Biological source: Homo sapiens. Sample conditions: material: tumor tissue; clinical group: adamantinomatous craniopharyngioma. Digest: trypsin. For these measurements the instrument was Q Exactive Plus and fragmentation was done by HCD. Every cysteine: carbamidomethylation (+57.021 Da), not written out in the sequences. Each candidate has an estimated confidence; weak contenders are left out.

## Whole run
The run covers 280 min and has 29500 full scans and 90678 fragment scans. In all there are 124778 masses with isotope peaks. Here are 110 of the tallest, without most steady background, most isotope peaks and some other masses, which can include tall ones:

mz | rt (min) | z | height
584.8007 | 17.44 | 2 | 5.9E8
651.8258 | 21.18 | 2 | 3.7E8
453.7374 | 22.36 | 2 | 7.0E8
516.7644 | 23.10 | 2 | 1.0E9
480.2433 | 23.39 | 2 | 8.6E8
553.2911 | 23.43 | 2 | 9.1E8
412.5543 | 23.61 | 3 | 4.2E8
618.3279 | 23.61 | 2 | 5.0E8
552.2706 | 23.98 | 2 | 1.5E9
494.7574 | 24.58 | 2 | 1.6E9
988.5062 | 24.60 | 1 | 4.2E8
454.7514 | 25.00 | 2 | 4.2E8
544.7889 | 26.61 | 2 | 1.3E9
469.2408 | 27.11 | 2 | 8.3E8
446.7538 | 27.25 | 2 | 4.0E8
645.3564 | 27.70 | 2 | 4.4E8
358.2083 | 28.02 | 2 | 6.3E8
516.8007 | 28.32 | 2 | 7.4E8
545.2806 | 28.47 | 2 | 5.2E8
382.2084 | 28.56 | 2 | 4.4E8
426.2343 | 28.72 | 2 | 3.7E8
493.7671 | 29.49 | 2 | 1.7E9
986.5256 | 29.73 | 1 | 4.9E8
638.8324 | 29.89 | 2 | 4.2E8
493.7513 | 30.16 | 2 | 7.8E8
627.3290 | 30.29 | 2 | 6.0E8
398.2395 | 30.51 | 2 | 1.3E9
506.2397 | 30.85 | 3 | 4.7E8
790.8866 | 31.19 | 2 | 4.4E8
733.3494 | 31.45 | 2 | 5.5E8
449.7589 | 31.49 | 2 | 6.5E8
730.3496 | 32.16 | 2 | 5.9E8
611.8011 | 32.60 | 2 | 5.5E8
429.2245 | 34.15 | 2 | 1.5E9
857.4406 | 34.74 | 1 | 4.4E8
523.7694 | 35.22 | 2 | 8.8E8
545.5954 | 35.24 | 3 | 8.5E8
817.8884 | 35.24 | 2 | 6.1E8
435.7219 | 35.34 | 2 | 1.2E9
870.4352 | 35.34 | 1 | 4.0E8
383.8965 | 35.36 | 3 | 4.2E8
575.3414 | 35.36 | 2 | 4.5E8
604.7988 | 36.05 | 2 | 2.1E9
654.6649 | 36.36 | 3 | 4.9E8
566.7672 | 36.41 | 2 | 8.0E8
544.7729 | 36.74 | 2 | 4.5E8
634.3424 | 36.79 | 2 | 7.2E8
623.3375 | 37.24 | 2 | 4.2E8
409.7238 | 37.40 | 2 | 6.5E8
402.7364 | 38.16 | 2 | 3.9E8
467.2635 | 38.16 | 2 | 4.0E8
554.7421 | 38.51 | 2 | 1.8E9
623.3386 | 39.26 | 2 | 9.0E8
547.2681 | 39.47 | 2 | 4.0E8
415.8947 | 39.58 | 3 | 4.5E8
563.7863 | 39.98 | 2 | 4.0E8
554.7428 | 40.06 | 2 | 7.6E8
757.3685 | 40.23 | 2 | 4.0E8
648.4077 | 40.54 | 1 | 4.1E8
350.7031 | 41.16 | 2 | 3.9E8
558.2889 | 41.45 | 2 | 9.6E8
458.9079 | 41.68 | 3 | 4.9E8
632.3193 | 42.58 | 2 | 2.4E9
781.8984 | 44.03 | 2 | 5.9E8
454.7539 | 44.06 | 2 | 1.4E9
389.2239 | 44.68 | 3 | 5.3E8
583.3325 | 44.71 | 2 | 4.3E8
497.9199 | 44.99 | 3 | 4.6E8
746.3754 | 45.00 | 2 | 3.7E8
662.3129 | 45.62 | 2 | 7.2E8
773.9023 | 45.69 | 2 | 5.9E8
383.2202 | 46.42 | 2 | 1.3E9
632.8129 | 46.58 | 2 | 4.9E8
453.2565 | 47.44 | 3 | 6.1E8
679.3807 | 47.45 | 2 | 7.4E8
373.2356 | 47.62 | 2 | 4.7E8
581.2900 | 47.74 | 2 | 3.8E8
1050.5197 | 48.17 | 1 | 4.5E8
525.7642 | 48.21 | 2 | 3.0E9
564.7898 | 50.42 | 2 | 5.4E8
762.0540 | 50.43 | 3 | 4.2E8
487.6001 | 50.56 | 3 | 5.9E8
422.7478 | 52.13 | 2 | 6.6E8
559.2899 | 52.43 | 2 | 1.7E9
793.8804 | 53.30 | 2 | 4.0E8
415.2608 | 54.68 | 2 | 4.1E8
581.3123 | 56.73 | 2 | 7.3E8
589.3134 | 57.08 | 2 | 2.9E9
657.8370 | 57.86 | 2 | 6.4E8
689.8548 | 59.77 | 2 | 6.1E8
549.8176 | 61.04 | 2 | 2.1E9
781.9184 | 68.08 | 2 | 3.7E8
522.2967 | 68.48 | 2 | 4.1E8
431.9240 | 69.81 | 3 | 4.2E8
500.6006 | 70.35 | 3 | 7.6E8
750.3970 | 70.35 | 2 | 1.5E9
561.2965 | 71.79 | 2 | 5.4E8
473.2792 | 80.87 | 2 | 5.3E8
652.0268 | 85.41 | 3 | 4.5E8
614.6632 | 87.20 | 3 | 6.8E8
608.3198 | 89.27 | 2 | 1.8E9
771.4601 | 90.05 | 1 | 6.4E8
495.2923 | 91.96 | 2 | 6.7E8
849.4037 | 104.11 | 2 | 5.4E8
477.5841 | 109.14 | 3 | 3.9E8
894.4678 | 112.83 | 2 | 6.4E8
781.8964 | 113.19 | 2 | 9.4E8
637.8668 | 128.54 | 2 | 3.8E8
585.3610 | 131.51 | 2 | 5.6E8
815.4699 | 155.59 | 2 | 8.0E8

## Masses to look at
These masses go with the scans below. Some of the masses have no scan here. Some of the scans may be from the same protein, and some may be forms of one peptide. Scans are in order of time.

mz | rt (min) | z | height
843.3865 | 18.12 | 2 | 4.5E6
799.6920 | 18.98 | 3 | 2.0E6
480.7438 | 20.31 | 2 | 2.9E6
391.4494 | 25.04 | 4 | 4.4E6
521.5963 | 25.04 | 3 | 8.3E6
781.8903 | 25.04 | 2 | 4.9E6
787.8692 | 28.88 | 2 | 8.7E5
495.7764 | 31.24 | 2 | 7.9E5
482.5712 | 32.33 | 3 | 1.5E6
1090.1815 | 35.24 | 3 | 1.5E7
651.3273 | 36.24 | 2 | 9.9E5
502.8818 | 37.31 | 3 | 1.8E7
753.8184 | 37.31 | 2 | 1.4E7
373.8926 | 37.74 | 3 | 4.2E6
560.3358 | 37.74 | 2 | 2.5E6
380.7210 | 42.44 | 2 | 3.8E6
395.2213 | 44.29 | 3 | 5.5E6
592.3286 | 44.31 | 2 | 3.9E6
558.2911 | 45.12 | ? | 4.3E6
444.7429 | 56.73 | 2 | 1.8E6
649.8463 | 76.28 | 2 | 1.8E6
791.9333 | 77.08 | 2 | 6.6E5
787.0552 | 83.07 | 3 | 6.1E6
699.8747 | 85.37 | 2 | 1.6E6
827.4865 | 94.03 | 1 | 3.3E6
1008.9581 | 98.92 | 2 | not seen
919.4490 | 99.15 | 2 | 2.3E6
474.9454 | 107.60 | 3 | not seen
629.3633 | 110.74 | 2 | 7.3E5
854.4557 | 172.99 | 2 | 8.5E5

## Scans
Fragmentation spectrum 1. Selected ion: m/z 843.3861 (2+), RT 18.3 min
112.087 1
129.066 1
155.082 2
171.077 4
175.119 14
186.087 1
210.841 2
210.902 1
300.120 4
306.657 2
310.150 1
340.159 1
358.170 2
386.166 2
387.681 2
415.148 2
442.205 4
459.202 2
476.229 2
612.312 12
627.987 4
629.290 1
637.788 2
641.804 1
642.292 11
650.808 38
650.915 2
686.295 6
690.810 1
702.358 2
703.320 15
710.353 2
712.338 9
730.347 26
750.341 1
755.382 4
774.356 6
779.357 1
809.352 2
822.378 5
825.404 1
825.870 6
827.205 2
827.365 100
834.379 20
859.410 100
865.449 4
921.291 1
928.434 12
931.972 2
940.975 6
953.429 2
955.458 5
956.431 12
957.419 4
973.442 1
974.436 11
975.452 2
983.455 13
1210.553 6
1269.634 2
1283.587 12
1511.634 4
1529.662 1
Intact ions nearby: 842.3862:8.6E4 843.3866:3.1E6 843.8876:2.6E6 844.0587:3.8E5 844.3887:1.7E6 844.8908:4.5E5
Putative IDs: {"GDKGDPGFPGQPGM[Oxidation]PGR": "80%"}
Source protein: Collagen alpha-1(IV) chain (COL4A1, P02462), if the peptide is right
Ion assignments:
y(1): 175.119
y(4): 476.229
b(4): 358.170
b(8): 774.356
b(8) 2+: 387.681
b(10): 928.434
b(13): 1210.553
b(16): 1511.634
y(4)-NH3: 459.202
b(4)-H2O: 340.159
p-H2O 2+: 834.379
imm(R-NH3): 112.087

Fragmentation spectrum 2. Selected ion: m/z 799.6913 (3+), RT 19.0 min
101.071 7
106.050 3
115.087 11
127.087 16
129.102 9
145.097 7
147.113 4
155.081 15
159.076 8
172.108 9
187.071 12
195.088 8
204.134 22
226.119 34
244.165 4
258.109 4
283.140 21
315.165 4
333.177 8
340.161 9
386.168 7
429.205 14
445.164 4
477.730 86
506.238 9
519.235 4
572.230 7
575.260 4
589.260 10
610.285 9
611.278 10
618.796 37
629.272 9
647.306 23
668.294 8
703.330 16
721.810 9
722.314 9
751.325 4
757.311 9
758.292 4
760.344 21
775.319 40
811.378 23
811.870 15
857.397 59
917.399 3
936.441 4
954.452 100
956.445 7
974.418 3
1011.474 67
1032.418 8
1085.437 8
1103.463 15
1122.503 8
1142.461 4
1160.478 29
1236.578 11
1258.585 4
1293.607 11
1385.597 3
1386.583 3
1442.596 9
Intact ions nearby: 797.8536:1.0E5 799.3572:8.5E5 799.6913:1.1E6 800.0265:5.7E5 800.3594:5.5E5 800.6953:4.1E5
Putative IDs: no peptide assigned

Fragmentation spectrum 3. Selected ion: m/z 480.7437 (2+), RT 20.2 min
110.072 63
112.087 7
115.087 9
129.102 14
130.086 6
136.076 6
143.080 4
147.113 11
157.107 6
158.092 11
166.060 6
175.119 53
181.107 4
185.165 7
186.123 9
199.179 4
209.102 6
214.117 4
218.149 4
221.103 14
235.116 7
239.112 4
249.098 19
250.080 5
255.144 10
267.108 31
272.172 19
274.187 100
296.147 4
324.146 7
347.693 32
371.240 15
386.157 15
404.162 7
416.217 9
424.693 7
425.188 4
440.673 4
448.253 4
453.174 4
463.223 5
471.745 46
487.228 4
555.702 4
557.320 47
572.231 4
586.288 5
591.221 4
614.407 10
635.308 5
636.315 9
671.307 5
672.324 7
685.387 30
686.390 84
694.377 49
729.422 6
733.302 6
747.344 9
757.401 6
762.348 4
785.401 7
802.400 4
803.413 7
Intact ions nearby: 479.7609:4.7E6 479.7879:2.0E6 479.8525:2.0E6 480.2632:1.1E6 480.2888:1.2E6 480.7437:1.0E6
Putative IDs: {"EHHWVPR": "99%"}
Source protein: Eukaryotic translation initiation factor 4 gamma 2 (EIF4G2, P78344)
Ion assignments:
y(1): 175.119
y(2): 272.172
y(3): 371.240
y(4): 557.320
y(5): 694.377
y(5) 2+: 347.693
b(2): 267.108
y(1)-H2O: 157.107
y(1)-NH3: 158.092
y(2)-NH3: 255.144
b(2)-H2O: 249.098
b(3)-H2O: 386.157
b(4)-H2O: 572.231
b(5)-H2O: 671.307
a(2): 239.112
internal HW: 324.146
imm(H): 110.072
imm(R-NH3): 112.087

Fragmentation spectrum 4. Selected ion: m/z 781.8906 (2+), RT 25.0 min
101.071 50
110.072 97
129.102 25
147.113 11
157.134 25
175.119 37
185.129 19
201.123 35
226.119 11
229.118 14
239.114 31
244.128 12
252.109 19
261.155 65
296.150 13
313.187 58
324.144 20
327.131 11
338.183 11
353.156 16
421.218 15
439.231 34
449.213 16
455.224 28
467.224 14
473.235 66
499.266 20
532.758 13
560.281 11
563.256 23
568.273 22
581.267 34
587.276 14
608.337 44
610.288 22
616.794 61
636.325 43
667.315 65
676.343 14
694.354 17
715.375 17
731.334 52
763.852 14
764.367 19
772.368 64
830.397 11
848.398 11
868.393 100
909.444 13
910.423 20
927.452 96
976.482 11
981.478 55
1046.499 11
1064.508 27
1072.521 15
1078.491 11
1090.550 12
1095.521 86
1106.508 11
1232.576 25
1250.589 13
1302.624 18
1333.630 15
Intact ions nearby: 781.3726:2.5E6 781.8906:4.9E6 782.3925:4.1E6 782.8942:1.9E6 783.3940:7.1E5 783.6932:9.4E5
Putative IDs: {"ALQWHPDKNPDNK": "99%"}
Source protein: DnaJ homolog subfamily B member 2 (DNAJB2, P25686)
Ion assignments:
y(1): 147.113
y(2): 261.155
y(4): 473.235
y(5): 587.276
y(6): 715.375
y(7): 830.397
y(8): 927.452
y(9): 1064.508
y(9) 2+: 532.758
y(10): 1250.589
b(2): 185.129
b(3): 313.187
b(4): 499.266
b(5): 636.325
b(7): 848.398
b(9): 1090.550
b(11): 1302.624
y(1)-H2O: 129.102
y(2)-NH3: 244.128
y(4)-H2O: 455.224
y(8)-H2O: 909.444
y(8)-NH3: 910.423
y(9)-H2O: 1046.499
y(10)-H2O: 1232.576
y(10)-H2O 2+: 616.794
b(9)-H2O: 1072.521
a(2): 157.134
internal WH-CO: 296.150
internal WH: 324.144
internal NPD: 327.131
imm(Q): 101.071
imm(H): 110.072

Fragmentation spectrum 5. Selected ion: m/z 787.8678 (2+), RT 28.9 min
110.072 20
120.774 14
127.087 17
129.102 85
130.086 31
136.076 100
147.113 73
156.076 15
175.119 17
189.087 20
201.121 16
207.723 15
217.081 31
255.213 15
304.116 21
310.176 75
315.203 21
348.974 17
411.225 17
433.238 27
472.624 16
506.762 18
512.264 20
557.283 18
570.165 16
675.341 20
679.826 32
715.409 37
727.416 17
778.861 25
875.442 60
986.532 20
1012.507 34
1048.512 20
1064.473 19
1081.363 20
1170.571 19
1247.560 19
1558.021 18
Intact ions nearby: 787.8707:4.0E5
Putative IDs: {"TDSTGTHSLYTTYK": "99%"}
Source protein: Signal-induced proliferation-associated 1-like protein 2 (SIPA1L2, Q9P2F8) (or a close relative)
Ion assignments:
y(1): 147.113
y(2): 310.176
y(3): 411.225
y(4): 512.264
y(5): 675.341
y(7): 875.442
y(8): 1012.507
y(8) 2+: 506.762
y(9) 2+: 557.283
y(10): 1170.571
y(12) 2+: 679.826
b(2): 217.081
b(3): 304.116
y(1)-H2O: 129.102
y(1)-NH3: 130.086
b(12)-H2O: 1247.560
a(2): 189.087
p-H2O 2+: 778.861
internal SL: 201.121
imm(H): 110.072
imm(Y): 136.076

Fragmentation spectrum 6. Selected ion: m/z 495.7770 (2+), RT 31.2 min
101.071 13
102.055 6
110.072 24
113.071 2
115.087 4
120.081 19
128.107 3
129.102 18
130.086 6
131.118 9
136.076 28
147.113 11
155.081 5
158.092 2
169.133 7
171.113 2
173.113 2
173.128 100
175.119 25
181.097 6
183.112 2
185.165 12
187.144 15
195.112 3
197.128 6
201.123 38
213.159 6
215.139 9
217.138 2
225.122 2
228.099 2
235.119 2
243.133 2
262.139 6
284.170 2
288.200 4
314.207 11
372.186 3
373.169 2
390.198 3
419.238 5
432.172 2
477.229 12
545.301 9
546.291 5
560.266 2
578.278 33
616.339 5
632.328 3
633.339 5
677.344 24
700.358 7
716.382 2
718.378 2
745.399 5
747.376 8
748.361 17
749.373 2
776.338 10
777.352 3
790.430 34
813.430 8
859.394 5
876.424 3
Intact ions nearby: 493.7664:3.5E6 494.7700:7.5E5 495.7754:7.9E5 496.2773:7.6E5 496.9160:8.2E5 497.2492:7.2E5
Putative IDs: {"SILVTSQDK": "99%"}
Source protein: Ral guanine nucleotide dissociation stimulator-like 2 (RGL2, O15211) (or a close relative)
Ion assignments:
y(1): 147.113
y(2): 262.139
y(3): 390.198
y(4): 477.229
y(5): 578.278
y(6): 677.344
y(7): 790.430
b(2): 201.123
b(3): 314.207
y(1)-H2O: 129.102
y(1)-NH3: 130.086
y(3)-H2O: 372.186
y(3)-NH3: 373.169
y(5)-H2O: 560.266
b(2)-H2O: 183.112
a(2): 173.128
internal LV-CO: 185.165
internal LV: 213.159
internal TSQD: 432.172
imm(Q): 101.071

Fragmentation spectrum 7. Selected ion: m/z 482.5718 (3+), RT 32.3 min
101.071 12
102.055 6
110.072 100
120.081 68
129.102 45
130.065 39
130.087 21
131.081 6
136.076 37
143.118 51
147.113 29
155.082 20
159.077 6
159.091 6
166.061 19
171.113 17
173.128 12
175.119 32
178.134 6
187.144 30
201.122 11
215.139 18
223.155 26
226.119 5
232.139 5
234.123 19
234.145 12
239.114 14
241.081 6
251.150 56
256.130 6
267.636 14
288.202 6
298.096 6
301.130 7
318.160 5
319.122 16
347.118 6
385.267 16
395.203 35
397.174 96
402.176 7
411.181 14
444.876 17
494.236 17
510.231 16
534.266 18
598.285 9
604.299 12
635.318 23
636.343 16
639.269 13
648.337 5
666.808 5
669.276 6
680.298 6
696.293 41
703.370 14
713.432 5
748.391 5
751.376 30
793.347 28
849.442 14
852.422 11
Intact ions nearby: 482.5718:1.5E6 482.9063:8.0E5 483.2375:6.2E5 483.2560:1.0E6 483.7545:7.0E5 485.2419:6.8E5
Putative IDs: {"LHCWTLTHYSK": "99%"}
Source protein: Glycogenin-2 (GYG2, O15488)
Ion assignments:
y(1): 147.113
y(2): 234.145
y(4): 534.266
y(4) 2+: 267.636
y(5): 635.318
y(5) 2+: 318.160
y(6): 748.391
y(7): 849.442
y(9) 2+: 598.285
y(10) 2+: 666.808
y(10) 3+: 444.876
b(2): 251.150
b(3): 411.181
y(1)-H2O: 129.102
y(1)-NH3: 130.087
b(5)-H2O: 680.298
a(2): 223.155
internal THY: 402.176
imm(H): 110.072
imm(Y): 136.076
imm(W): 159.091
Further peaks fit a co-eluting peptide: GIPGEDGYR/2 at m/z 482.23, with b(2) 171.113, y(1) 175.119, y(3) 395.203, y(4) 510.231, y(5) 639.269, y(6) 696.293, y(7) 793.347

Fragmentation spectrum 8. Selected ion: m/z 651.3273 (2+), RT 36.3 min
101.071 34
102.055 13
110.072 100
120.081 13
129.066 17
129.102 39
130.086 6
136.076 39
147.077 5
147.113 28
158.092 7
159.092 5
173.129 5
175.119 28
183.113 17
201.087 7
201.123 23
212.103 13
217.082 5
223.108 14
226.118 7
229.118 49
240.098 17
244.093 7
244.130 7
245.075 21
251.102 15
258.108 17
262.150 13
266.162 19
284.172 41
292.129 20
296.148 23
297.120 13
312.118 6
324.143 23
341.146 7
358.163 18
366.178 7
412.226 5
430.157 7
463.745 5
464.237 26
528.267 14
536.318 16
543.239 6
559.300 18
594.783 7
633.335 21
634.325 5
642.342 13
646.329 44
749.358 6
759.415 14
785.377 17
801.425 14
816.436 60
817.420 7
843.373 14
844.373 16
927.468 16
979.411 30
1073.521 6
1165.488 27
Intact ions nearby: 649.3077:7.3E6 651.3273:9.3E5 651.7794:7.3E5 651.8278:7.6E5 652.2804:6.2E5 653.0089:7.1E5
Putative IDs: {"LDEQGLSFQHK": "99%"}
Source protein: Signal-induced proliferation-associated 1-like protein 2 (SIPA1L2, Q9P2F8)
Ion assignments:
y(1): 147.113
y(2): 284.172
y(3): 412.226
y(4): 559.300
y(5): 646.329
y(6): 759.415
y(7): 816.436
y(9): 1073.521
y(10) 2+: 594.783
b(2): 229.118
b(3): 358.163
b(5): 543.239
y(1)-H2O: 129.102
y(1)-NH3: 130.086
y(2)-H2O: 266.162
y(8)-NH3: 927.468
y(8)-H2O 2+: 463.745
y(8)-NH3 2+: 464.237
y(9)-H2O 2+: 528.267
a(2): 201.123
internal DE-CO: 217.082
internal EQ-H2O: 240.098
internal DE: 245.075
internal EQ: 258.108
internal DEQG: 430.157
imm(Q): 101.071
imm(E): 102.055
imm(H): 110.072
imm(F): 120.081

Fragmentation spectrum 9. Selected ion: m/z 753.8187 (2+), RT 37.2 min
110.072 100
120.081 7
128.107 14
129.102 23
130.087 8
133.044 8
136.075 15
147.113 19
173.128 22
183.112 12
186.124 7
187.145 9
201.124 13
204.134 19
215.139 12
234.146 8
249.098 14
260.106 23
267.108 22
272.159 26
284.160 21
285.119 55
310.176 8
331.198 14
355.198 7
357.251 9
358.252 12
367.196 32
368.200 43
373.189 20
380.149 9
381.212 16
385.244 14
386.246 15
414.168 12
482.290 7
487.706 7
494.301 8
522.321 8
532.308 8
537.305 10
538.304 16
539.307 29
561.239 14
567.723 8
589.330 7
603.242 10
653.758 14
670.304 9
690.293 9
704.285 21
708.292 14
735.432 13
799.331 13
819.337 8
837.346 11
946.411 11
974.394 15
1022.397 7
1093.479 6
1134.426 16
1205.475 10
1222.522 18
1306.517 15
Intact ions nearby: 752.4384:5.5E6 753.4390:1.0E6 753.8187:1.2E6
Putative IDs: {"VTTACHEFFEHE": "99%"}
Source protein: Protein S100-B (S100B, P04271)
Ion assignments:
y(2): 285.119
y(3): 414.168
y(4): 561.239
y(5): 708.292
y(6): 837.346
y(7): 974.394
y(7) 2+: 487.706
y(8): 1134.426
y(8) 2+: 567.723
y(9): 1205.475
y(9) 2+: 603.242
y(10): 1306.517
y(10) 2+: 653.758
y(11) 2+: 704.285
b(2): 201.124
b(6): 670.304
b(7): 799.331
b(8): 946.411
b(9): 1093.479
b(10): 1222.522
y(2)-H2O: 267.108
y(5)-H2O: 690.293
y(6)-H2O: 819.337
b(2)-H2O: 183.112
b(3)-H2O: 284.160
b(4)-H2O: 355.198
a(2): 173.128
imm(H): 110.072
imm(F): 120.081
imm(C(cam)): 133.044

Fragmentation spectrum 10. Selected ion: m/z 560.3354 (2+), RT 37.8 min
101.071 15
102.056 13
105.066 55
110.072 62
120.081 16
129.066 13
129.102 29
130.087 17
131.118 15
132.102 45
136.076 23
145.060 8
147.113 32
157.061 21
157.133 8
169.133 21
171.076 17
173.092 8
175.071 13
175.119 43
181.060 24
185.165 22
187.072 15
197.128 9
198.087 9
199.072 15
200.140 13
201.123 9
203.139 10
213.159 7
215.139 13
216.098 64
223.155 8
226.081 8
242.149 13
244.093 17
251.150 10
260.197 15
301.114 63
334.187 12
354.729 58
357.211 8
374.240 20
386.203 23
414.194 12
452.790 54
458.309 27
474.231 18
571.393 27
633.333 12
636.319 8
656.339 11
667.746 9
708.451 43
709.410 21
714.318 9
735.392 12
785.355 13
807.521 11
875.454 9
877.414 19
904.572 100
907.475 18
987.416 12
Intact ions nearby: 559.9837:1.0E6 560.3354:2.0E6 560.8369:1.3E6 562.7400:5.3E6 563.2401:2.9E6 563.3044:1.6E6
Putative IDs: {"SQPVHILAVR": "99%"}
Source protein: Growth factor receptor-bound protein 10 (GRB10, Q13322)
Ion assignments:
y(1): 175.119
y(4): 458.309
y(5): 571.393
y(6): 708.451
y(6) 2+: 354.729
y(7): 807.521
y(8): 904.572
y(8) 2+: 452.790
b(2): 216.098
b(2)-H2O: 198.087
b(2)-NH3: 199.072
internal PVH: 334.187
imm(Q): 101.071
imm(H): 110.072

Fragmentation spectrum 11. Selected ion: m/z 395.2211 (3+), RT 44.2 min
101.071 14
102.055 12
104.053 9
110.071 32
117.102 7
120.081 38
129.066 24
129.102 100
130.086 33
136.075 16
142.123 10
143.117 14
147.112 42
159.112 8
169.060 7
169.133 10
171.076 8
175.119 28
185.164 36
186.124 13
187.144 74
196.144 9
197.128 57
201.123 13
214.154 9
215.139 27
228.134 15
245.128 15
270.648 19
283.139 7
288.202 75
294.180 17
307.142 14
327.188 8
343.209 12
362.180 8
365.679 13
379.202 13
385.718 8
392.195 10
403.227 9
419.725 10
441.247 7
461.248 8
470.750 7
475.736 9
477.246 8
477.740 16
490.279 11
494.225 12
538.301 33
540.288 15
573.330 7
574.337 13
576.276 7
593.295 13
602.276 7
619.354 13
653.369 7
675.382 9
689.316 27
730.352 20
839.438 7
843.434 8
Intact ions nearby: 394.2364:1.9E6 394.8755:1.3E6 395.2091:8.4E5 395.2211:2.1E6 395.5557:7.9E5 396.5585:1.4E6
Putative IDs: {"LVQIHVDTMK": "99%"}
Source protein: Deoxynucleoside triphosphate triphosphohydrolase SAMHD1 (SAMHD1, Q9Y3Z3)
Ion assignments:
y(1): 147.112
y(3): 379.202
y(4): 494.225
y(5): 593.295
y(6): 730.352
y(6) 2+: 365.679
y(7): 843.434
b(7) 2+: 403.227
y(1)-H2O: 129.102
y(1)-NH3: 130.086
y(8)-H2O 2+: 477.246
y(8)-NH3 2+: 477.740
b(5)-NH3: 574.337
a(2): 185.164
imm(Q): 101.071
imm(M): 104.053
imm(H): 110.071

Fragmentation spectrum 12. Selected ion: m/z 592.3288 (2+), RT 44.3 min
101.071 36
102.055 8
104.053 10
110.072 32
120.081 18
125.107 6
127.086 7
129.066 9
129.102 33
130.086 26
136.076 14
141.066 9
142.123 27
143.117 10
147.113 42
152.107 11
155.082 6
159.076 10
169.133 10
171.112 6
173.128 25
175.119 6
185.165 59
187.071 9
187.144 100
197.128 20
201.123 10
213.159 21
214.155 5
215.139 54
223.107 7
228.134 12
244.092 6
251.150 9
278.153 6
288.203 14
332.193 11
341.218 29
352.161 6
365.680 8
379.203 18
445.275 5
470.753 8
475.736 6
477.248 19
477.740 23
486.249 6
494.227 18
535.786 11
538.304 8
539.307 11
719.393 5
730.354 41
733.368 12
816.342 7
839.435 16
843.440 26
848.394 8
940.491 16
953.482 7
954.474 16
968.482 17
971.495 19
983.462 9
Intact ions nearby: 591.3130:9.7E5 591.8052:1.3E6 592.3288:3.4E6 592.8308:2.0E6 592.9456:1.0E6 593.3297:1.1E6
The same neutral mass as scan 11, at another charge and at about the same time. Shared peaks include that scan's y(1), y(3), y(4), y(6), y(6) 2+ and y(7).
Putative IDs: {"LVQIHVDTMK": "99%"}
Source protein: Deoxynucleoside triphosphate triphosphohydrolase SAMHD1 (SAMHD1, Q9Y3Z3)
Ion assignments:
y(1): 147.113
y(2): 278.153
y(3): 379.203
y(4): 494.227
y(6): 730.354
y(6) 2+: 365.680
y(7): 843.440
y(8): 971.495
y(8) 2+: 486.249
y(9) 2+: 535.786
b(2): 213.159
b(3): 341.218
y(1)-H2O: 129.102
y(1)-NH3: 130.086
y(8)-H2O: 953.482
y(8)-NH3: 954.474
y(8)-H2O 2+: 477.248
y(8)-NH3 2+: 477.740
a(2): 185.165
internal VQ: 228.134
internal IH: 251.150
internal HVD: 352.161
imm(Q): 101.071
imm(M): 104.053
imm(H): 110.072

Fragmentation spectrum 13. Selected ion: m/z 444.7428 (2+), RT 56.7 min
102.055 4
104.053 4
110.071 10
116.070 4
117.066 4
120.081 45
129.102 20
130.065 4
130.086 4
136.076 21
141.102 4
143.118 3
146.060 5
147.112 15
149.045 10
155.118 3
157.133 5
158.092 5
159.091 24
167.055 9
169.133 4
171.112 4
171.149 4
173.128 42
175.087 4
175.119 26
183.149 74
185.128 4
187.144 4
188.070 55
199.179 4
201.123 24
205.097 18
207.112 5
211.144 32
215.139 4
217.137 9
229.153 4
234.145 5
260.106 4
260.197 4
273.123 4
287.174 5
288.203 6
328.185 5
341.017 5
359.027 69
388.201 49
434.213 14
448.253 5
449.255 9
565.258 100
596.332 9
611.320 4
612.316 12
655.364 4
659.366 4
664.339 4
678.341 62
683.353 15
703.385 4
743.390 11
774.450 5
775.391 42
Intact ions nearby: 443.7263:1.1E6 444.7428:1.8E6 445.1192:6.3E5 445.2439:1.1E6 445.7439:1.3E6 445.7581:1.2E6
Putative IDs: {"LPIMQMR": "98%"}
Source protein: Transcription termination factor 4, mitochondrial (MTERF4, Q7Z6M4)
Ion assignments:
y(1): 175.119
y(3): 434.213
y(4): 565.258
y(5): 678.341
y(6): 775.391
y(6) 2+: 388.201
b(2): 211.144
y(1)-NH3: 158.092
a(2): 183.149
internal MQ: 260.106
imm(M): 104.053

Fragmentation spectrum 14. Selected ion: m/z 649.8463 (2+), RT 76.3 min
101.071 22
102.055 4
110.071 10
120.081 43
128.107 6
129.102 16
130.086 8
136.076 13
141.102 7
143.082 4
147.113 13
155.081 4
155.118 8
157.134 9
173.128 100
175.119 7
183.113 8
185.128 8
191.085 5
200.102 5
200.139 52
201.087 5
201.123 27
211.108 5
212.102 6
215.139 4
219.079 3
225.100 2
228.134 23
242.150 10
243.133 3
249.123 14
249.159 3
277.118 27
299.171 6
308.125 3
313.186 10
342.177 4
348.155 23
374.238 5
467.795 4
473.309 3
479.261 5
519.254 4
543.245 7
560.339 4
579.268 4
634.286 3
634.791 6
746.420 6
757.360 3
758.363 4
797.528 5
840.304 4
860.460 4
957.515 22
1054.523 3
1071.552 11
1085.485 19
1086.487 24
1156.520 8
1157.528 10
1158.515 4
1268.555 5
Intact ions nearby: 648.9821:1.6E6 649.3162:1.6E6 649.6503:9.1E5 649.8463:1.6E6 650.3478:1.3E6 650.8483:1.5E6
Putative IDs: {"NINPNWSVNIK": "99%"}
Source protein: Serine/threonine-protein kinase DCLK2 (DCLK2, Q8N568)
Ion assignments:
y(1): 147.113
y(3): 374.238
y(4): 473.309
y(5): 560.339
y(6): 746.420
y(7): 860.460
y(8): 957.515
y(8) 2+: 479.261
y(9): 1071.552
b(2): 228.134
b(3): 342.177
y(1)-H2O: 129.102
y(1)-NH3: 130.086
y(9)-NH3: 1054.523
b(2)-NH3: 211.108
a(2): 200.139

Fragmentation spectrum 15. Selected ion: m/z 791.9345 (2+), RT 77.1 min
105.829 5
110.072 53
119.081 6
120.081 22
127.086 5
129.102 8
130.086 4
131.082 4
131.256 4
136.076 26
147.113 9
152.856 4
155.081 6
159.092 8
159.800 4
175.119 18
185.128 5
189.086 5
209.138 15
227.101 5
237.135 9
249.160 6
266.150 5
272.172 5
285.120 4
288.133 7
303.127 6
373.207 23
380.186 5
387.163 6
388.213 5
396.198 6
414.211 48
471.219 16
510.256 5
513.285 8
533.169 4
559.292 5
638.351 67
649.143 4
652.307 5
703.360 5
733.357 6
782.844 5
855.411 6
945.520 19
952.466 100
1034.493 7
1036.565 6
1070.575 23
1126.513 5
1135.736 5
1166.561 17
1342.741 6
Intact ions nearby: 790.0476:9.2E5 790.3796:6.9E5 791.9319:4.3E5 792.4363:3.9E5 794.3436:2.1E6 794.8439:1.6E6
Putative IDs: {"YLHVGYIVPPAPEK": "90%"}
Source protein: Sorting nexin-2 (SNX2, O60749)
Ion assignments:
y(1): 147.113
y(3): 373.207
y(6): 638.351
y(10): 1070.575
b(3): 414.211
b(4): 513.285
b(6): 733.357
b(8): 945.520
y(1)-H2O: 129.102
y(1)-NH3: 130.086
b(3)-H2O: 396.198
a(2): 249.160
internal HV-CO: 209.138
internal PE: 227.101
internal HV: 237.135
internal PPA: 266.150
imm(H): 110.072
imm(Y): 136.076

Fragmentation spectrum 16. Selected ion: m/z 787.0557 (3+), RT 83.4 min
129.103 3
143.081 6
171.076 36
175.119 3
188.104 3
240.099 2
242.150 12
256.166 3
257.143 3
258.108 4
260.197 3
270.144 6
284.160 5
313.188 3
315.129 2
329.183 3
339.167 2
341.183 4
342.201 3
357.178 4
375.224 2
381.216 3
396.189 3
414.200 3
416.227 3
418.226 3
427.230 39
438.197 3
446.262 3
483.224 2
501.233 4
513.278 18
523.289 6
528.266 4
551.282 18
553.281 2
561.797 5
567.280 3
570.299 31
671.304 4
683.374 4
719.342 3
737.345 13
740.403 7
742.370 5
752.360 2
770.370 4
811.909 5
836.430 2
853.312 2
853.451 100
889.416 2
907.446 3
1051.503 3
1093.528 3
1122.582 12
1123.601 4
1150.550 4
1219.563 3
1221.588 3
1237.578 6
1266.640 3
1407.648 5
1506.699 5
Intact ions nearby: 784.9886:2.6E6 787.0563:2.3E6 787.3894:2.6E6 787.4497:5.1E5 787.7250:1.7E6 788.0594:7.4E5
Putative IDs: {"GEP[Oxidation]GPP[Oxidation]GLP[Oxidation]GSVGSP[Oxidation]GVP[Oxidation]GIGPP[Oxidation]GAR": "25%"}
Source protein: Collagen alpha-1(IV) chain (COL4A1, P02462), if the peptide is right
Ion assignments:
y(1): 175.119
y(4): 416.227
y(5): 513.278
y(5) 2+: 257.143
y(6): 570.299
y(7): 683.374
y(7) 2+: 342.201
y(8): 740.403
y(9): 853.451
y(9) 2+: 427.230
y(12): 1122.582
y(12) 2+: 561.797
y(14): 1266.640
y(18) 2+: 811.909
b(8): 737.345
b(12): 1093.528
b(13): 1150.550
b(14): 1237.578
b(16): 1407.648
b(17): 1506.699
y(6)-NH3: 553.281
y(9)-NH3: 836.430
b(8)-H2O: 719.342
b(10)-H2O: 889.416
b(14)-H2O: 1219.563
internal P[Oxidation]G-CO: 143.081
internal P[Oxidation]G: 171.076
internal P[Oxidation]GS-H2O: 240.099
internal P[Oxidation]GS: 258.108
internal P[Oxidation]GV: 270.144
internal P[Oxidation]GL: 284.160
internal GSP[Oxidation]G: 315.129
internal PP[Oxidation]GA: 339.167
internal GLP[Oxidation]G: 341.183
internal P[Oxidation]GSV: 357.178
internal PP[Oxidation]GL: 381.216
internal P[Oxidation]GSVG: 414.200
internal P[Oxidation]GPP[Oxidation]G: 438.197
internal P[Oxidation]GSVGS: 501.233
internal P[Oxidation]GPP[Oxidation]GL: 551.282

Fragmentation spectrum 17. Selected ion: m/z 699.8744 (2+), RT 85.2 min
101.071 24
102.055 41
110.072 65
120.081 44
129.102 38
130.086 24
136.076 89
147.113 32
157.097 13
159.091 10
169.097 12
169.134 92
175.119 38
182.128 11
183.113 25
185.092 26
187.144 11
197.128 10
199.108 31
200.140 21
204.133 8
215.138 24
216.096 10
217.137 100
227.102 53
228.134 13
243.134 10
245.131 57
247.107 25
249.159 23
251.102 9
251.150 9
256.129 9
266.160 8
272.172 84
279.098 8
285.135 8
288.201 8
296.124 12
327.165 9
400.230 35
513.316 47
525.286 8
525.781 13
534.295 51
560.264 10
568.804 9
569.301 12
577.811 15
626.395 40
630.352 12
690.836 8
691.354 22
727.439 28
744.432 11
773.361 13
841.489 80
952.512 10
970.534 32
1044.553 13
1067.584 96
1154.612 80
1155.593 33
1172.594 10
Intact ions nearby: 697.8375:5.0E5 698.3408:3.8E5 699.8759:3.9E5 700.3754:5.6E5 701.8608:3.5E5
Putative IDs: {"LMSPENTLLQPR": "99%"}
Source protein: DEP domain-containing mTOR-interacting protein (DEPTOR, Q8TB45)
Ion assignments:
y(1): 175.119
y(2): 272.172
y(3): 400.230
y(4): 513.316
y(5): 626.395
y(6): 727.439
y(7): 841.489
y(8): 970.534
y(9): 1067.584
y(9) 2+: 534.295
y(10): 1154.612
y(10) 2+: 577.811
b(2): 245.131
y(8)-H2O: 952.512
y(9)-H2O 2+: 525.286
y(9)-NH3 2+: 525.781
y(10)-H2O 2+: 568.804
y(10)-NH3 2+: 569.301
a(2): 217.137
p-NH3 2+: 691.354
internal SP-CO: 157.097
internal SP: 185.092
internal TL-CO: 187.144
internal TL-H2O: 197.128
internal PE-CO: 199.108
internal TL: 215.138
internal NT: 216.096
internal PE: 227.102
imm(Q): 101.071
imm(E): 102.055

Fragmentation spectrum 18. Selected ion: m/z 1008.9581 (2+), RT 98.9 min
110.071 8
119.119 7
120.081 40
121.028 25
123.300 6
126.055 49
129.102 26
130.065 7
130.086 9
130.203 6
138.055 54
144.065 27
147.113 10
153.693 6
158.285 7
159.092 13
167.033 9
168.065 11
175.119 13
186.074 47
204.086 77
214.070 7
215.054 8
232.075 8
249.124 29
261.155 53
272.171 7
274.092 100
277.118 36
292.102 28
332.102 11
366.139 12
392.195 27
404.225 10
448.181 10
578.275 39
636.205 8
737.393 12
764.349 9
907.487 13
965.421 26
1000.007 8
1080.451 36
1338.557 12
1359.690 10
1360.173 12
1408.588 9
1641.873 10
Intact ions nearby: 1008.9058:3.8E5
Putative IDs: none found
Some peaks fit a peptide that may have been co-isolated: FEGNCAEQDGSGWWMNK/2 at m/z 1008.40, with y(1) 147.113, y(2) 261.155, b(2) 277.118, y(3) 392.195, b(4) 448.181, y(4) 578.275, y(5) 764.349, y(9) 1080.451, y(12) 1408.588

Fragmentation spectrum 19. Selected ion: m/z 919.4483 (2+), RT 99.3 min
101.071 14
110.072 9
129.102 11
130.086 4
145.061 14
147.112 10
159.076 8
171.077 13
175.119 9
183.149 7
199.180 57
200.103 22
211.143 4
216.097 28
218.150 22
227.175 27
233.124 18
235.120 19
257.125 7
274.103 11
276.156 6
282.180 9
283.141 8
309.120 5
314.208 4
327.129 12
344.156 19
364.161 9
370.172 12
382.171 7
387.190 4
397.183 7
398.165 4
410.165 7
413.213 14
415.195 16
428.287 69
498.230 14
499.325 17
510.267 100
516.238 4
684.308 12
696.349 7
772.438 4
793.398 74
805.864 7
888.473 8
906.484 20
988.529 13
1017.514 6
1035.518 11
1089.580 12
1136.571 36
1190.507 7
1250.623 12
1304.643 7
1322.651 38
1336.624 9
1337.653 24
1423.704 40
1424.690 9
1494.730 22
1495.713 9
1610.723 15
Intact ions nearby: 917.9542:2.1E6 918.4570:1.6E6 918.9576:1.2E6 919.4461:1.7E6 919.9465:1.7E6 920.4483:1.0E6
Putative IDs: {"SGAQATWTELPWPHEK": "99%"}
Source protein: Hemopexin (HPX, P02790)
Ion assignments:
y(1): 147.112
y(2): 276.156
y(3): 413.213
y(4): 510.267
y(5): 696.349
y(6): 793.398
y(7): 906.484
y(8): 1035.518
y(9): 1136.571
y(10): 1322.651
y(11): 1423.704
y(12): 1494.730
b(2): 145.061
b(3): 216.097
b(4): 344.156
b(5): 415.195
b(6): 516.238
y(1)-H2O: 129.102
y(1)-NH3: 130.086
y(7)-H2O: 888.473
y(8)-H2O: 1017.514
y(10)-H2O: 1304.643
b(4)-NH3: 327.129
b(5)-H2O: 397.183
b(5)-NH3: 398.165
b(6)-H2O: 498.230
b(7)-H2O: 684.308
internal LP-CO: 183.149
internal AQ: 200.103
internal LP: 211.143
internal PH: 235.120
internal GAQ: 257.125
internal PHE: 364.161
imm(Q): 101.071
imm(H): 110.072

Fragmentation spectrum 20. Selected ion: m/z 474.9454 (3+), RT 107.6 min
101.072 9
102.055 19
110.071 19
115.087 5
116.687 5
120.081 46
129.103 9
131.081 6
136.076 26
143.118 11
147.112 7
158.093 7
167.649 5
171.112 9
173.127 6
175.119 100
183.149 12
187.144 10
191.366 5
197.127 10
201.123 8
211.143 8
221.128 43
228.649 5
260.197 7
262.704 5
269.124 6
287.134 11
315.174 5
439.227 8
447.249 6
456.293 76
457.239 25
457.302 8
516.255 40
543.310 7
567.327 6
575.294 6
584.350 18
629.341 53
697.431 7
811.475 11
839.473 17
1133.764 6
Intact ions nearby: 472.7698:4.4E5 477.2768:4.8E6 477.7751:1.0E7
Putative IDs: {"RPFDLPLQPLAR": "99%"}
Source protein: Centrosomal protein of 104 kDa (CEP104, O60308)
Ion assignments:
y(1): 175.119
y(4): 456.293
y(4) 2+: 228.649
y(5): 584.350
y(6): 697.431
b(4): 516.255
b(5): 629.341
b(5) 2+: 315.174
b(7): 839.473
y(1)-NH3: 158.093
y(5)-NH3: 567.327
a(7): 811.475
internal LP-CO: 183.149
internal LP: 211.143
imm(Q): 101.072
imm(F): 120.081

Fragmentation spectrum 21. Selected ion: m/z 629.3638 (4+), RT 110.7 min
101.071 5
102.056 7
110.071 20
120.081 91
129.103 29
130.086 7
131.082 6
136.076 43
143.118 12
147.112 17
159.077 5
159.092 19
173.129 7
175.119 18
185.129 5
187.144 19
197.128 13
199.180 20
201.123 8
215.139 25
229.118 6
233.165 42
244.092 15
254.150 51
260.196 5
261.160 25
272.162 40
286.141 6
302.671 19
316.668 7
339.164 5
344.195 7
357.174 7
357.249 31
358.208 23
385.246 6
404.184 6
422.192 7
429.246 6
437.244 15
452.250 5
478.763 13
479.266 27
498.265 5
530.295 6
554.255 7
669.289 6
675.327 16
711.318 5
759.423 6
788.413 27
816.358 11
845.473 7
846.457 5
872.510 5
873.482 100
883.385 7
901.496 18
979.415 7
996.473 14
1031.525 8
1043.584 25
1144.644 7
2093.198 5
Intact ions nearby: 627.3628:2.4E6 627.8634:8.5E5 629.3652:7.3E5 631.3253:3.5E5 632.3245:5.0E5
Putative IDs: {"IGFAEKVAAKVAALTGLPFVTAPNK selected as M+1": "90%"}
Source protein: Fumarate hydratase, mitochondrial (FH, P07954)
Ion assignments:
y(1): 147.112
y(2): 261.160
y(2) 2+: 131.082
y(3): 358.208
y(4): 429.246
y(5): 530.295
y(8): 873.482
y(8) 2+: 437.244
y(10): 1043.584
y(11): 1144.644
y(1)-H2O: 129.103
y(1)-NH3: 130.086
a(2): 143.118
internal LTG-H2O: 254.150
internal LTG: 272.162
internal PFV: 344.195
internal LTGL: 385.246
imm(E): 102.056
imm(F): 120.081

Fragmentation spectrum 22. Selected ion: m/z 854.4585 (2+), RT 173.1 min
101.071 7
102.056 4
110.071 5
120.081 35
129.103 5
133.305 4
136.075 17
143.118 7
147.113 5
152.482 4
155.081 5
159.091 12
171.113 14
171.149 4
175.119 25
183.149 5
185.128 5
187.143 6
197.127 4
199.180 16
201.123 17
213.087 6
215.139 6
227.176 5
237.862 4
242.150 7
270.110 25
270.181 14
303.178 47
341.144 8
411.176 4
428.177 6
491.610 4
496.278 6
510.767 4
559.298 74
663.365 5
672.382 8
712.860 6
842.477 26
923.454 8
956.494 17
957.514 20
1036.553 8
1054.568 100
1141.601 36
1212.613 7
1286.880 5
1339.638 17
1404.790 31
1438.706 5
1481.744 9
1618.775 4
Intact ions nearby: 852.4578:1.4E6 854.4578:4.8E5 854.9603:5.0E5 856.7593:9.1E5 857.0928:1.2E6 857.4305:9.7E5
Putative IDs: {"LLGPN[Deamidated]ASPDGLIPWTR": "98%"}
Source protein: Signal transducer and activator of transcription 1-alpha/beta (STAT1, P42224)
Ion assignments:
y(1): 175.119
y(4): 559.298
y(5): 672.382
y(8): 957.514
y(9): 1054.568
y(10): 1141.601
y(13) 2+: 712.860
y(14): 1481.744
b(2): 227.176
b(5): 496.278
b(10): 923.454
y(9)-H2O: 1036.553
a(2): 199.180
internal LG-CO: 143.118
internal GP: 155.081
internal LG: 171.113
internal PN[Deamidated]: 213.087
internal GPN[Deamidated]: 270.110
internal GPN[Deamidated]A: 341.144
imm(W): 159.091

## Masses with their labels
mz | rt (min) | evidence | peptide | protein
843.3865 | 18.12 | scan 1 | GDKGDPGFPGQPGM[Oxidation]PGR (uncertain) | COL4A1, if the peptide is right
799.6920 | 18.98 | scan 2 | unassigned | -
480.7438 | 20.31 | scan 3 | EHHWVPR | EIF4G2
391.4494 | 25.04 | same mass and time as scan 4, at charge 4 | ALQWHPDKNPDNK | DNAJB2
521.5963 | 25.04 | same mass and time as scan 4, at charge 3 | ALQWHPDKNPDNK | DNAJB2
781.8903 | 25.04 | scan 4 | ALQWHPDKNPDNK | DNAJB2
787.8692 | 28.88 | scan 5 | TDSTGTHSLYTTYK | SIPA1L2 (or a close relative)
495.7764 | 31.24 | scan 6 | SILVTSQDK | RGL2 (or a close relative)
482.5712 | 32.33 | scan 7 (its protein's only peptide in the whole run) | LHCWTLTHYSK | GYG2 (rests on one peptide)
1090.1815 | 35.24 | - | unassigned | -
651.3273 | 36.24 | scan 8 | LDEQGLSFQHK | SIPA1L2
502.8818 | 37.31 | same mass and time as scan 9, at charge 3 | VTTACHEFFEHE | S100B
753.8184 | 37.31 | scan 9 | VTTACHEFFEHE | S100B
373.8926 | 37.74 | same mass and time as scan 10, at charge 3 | SQPVHILAVR | GRB10
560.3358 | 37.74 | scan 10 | SQPVHILAVR | GRB10
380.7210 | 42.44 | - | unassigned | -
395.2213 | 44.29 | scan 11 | LVQIHVDTMK | SAMHD1
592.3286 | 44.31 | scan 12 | LVQIHVDTMK | SAMHD1
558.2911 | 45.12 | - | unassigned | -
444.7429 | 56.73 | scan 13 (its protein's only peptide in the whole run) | LPIMQMR | MTERF4 (rests on one peptide)
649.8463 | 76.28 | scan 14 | NINPNWSVNIK | DCLK2
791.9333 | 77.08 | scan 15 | YLHVGYIVPPAPEK | SNX2
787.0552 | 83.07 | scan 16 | GEP[Oxidation]GPP[Oxidation]GLP[Oxidation]GSVGSP[Oxidation]GVP[Oxidation]GIGPP[Oxidation]GAR (only a guess) | COL4A1, if the peptide is right
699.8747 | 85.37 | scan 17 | LMSPENTLLQPR | DEPTOR
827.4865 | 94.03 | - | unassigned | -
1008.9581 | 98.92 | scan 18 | unassigned | -
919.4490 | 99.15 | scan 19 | SGAQATWTELPWPHEK | HPX
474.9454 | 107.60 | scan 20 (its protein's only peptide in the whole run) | RPFDLPLQPLAR | CEP104 (rests on one peptide)
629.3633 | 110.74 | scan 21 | IGFAEKVAAKVAALTGLPFVTAPNK selected as M+1 | FH
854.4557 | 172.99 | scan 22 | LLGPN[Deamidated]ASPDGLIPWTR | STAT1

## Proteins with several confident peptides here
- Scans 5 and 8: 2 peptides of Signal-induced proliferation-associated 1-like protein 2 (SIPA1L2, Q9P2F8). These scans cover residues 598-608 and 661-674 of its 1722 residues. 1 of the peptides could also come from a close relative.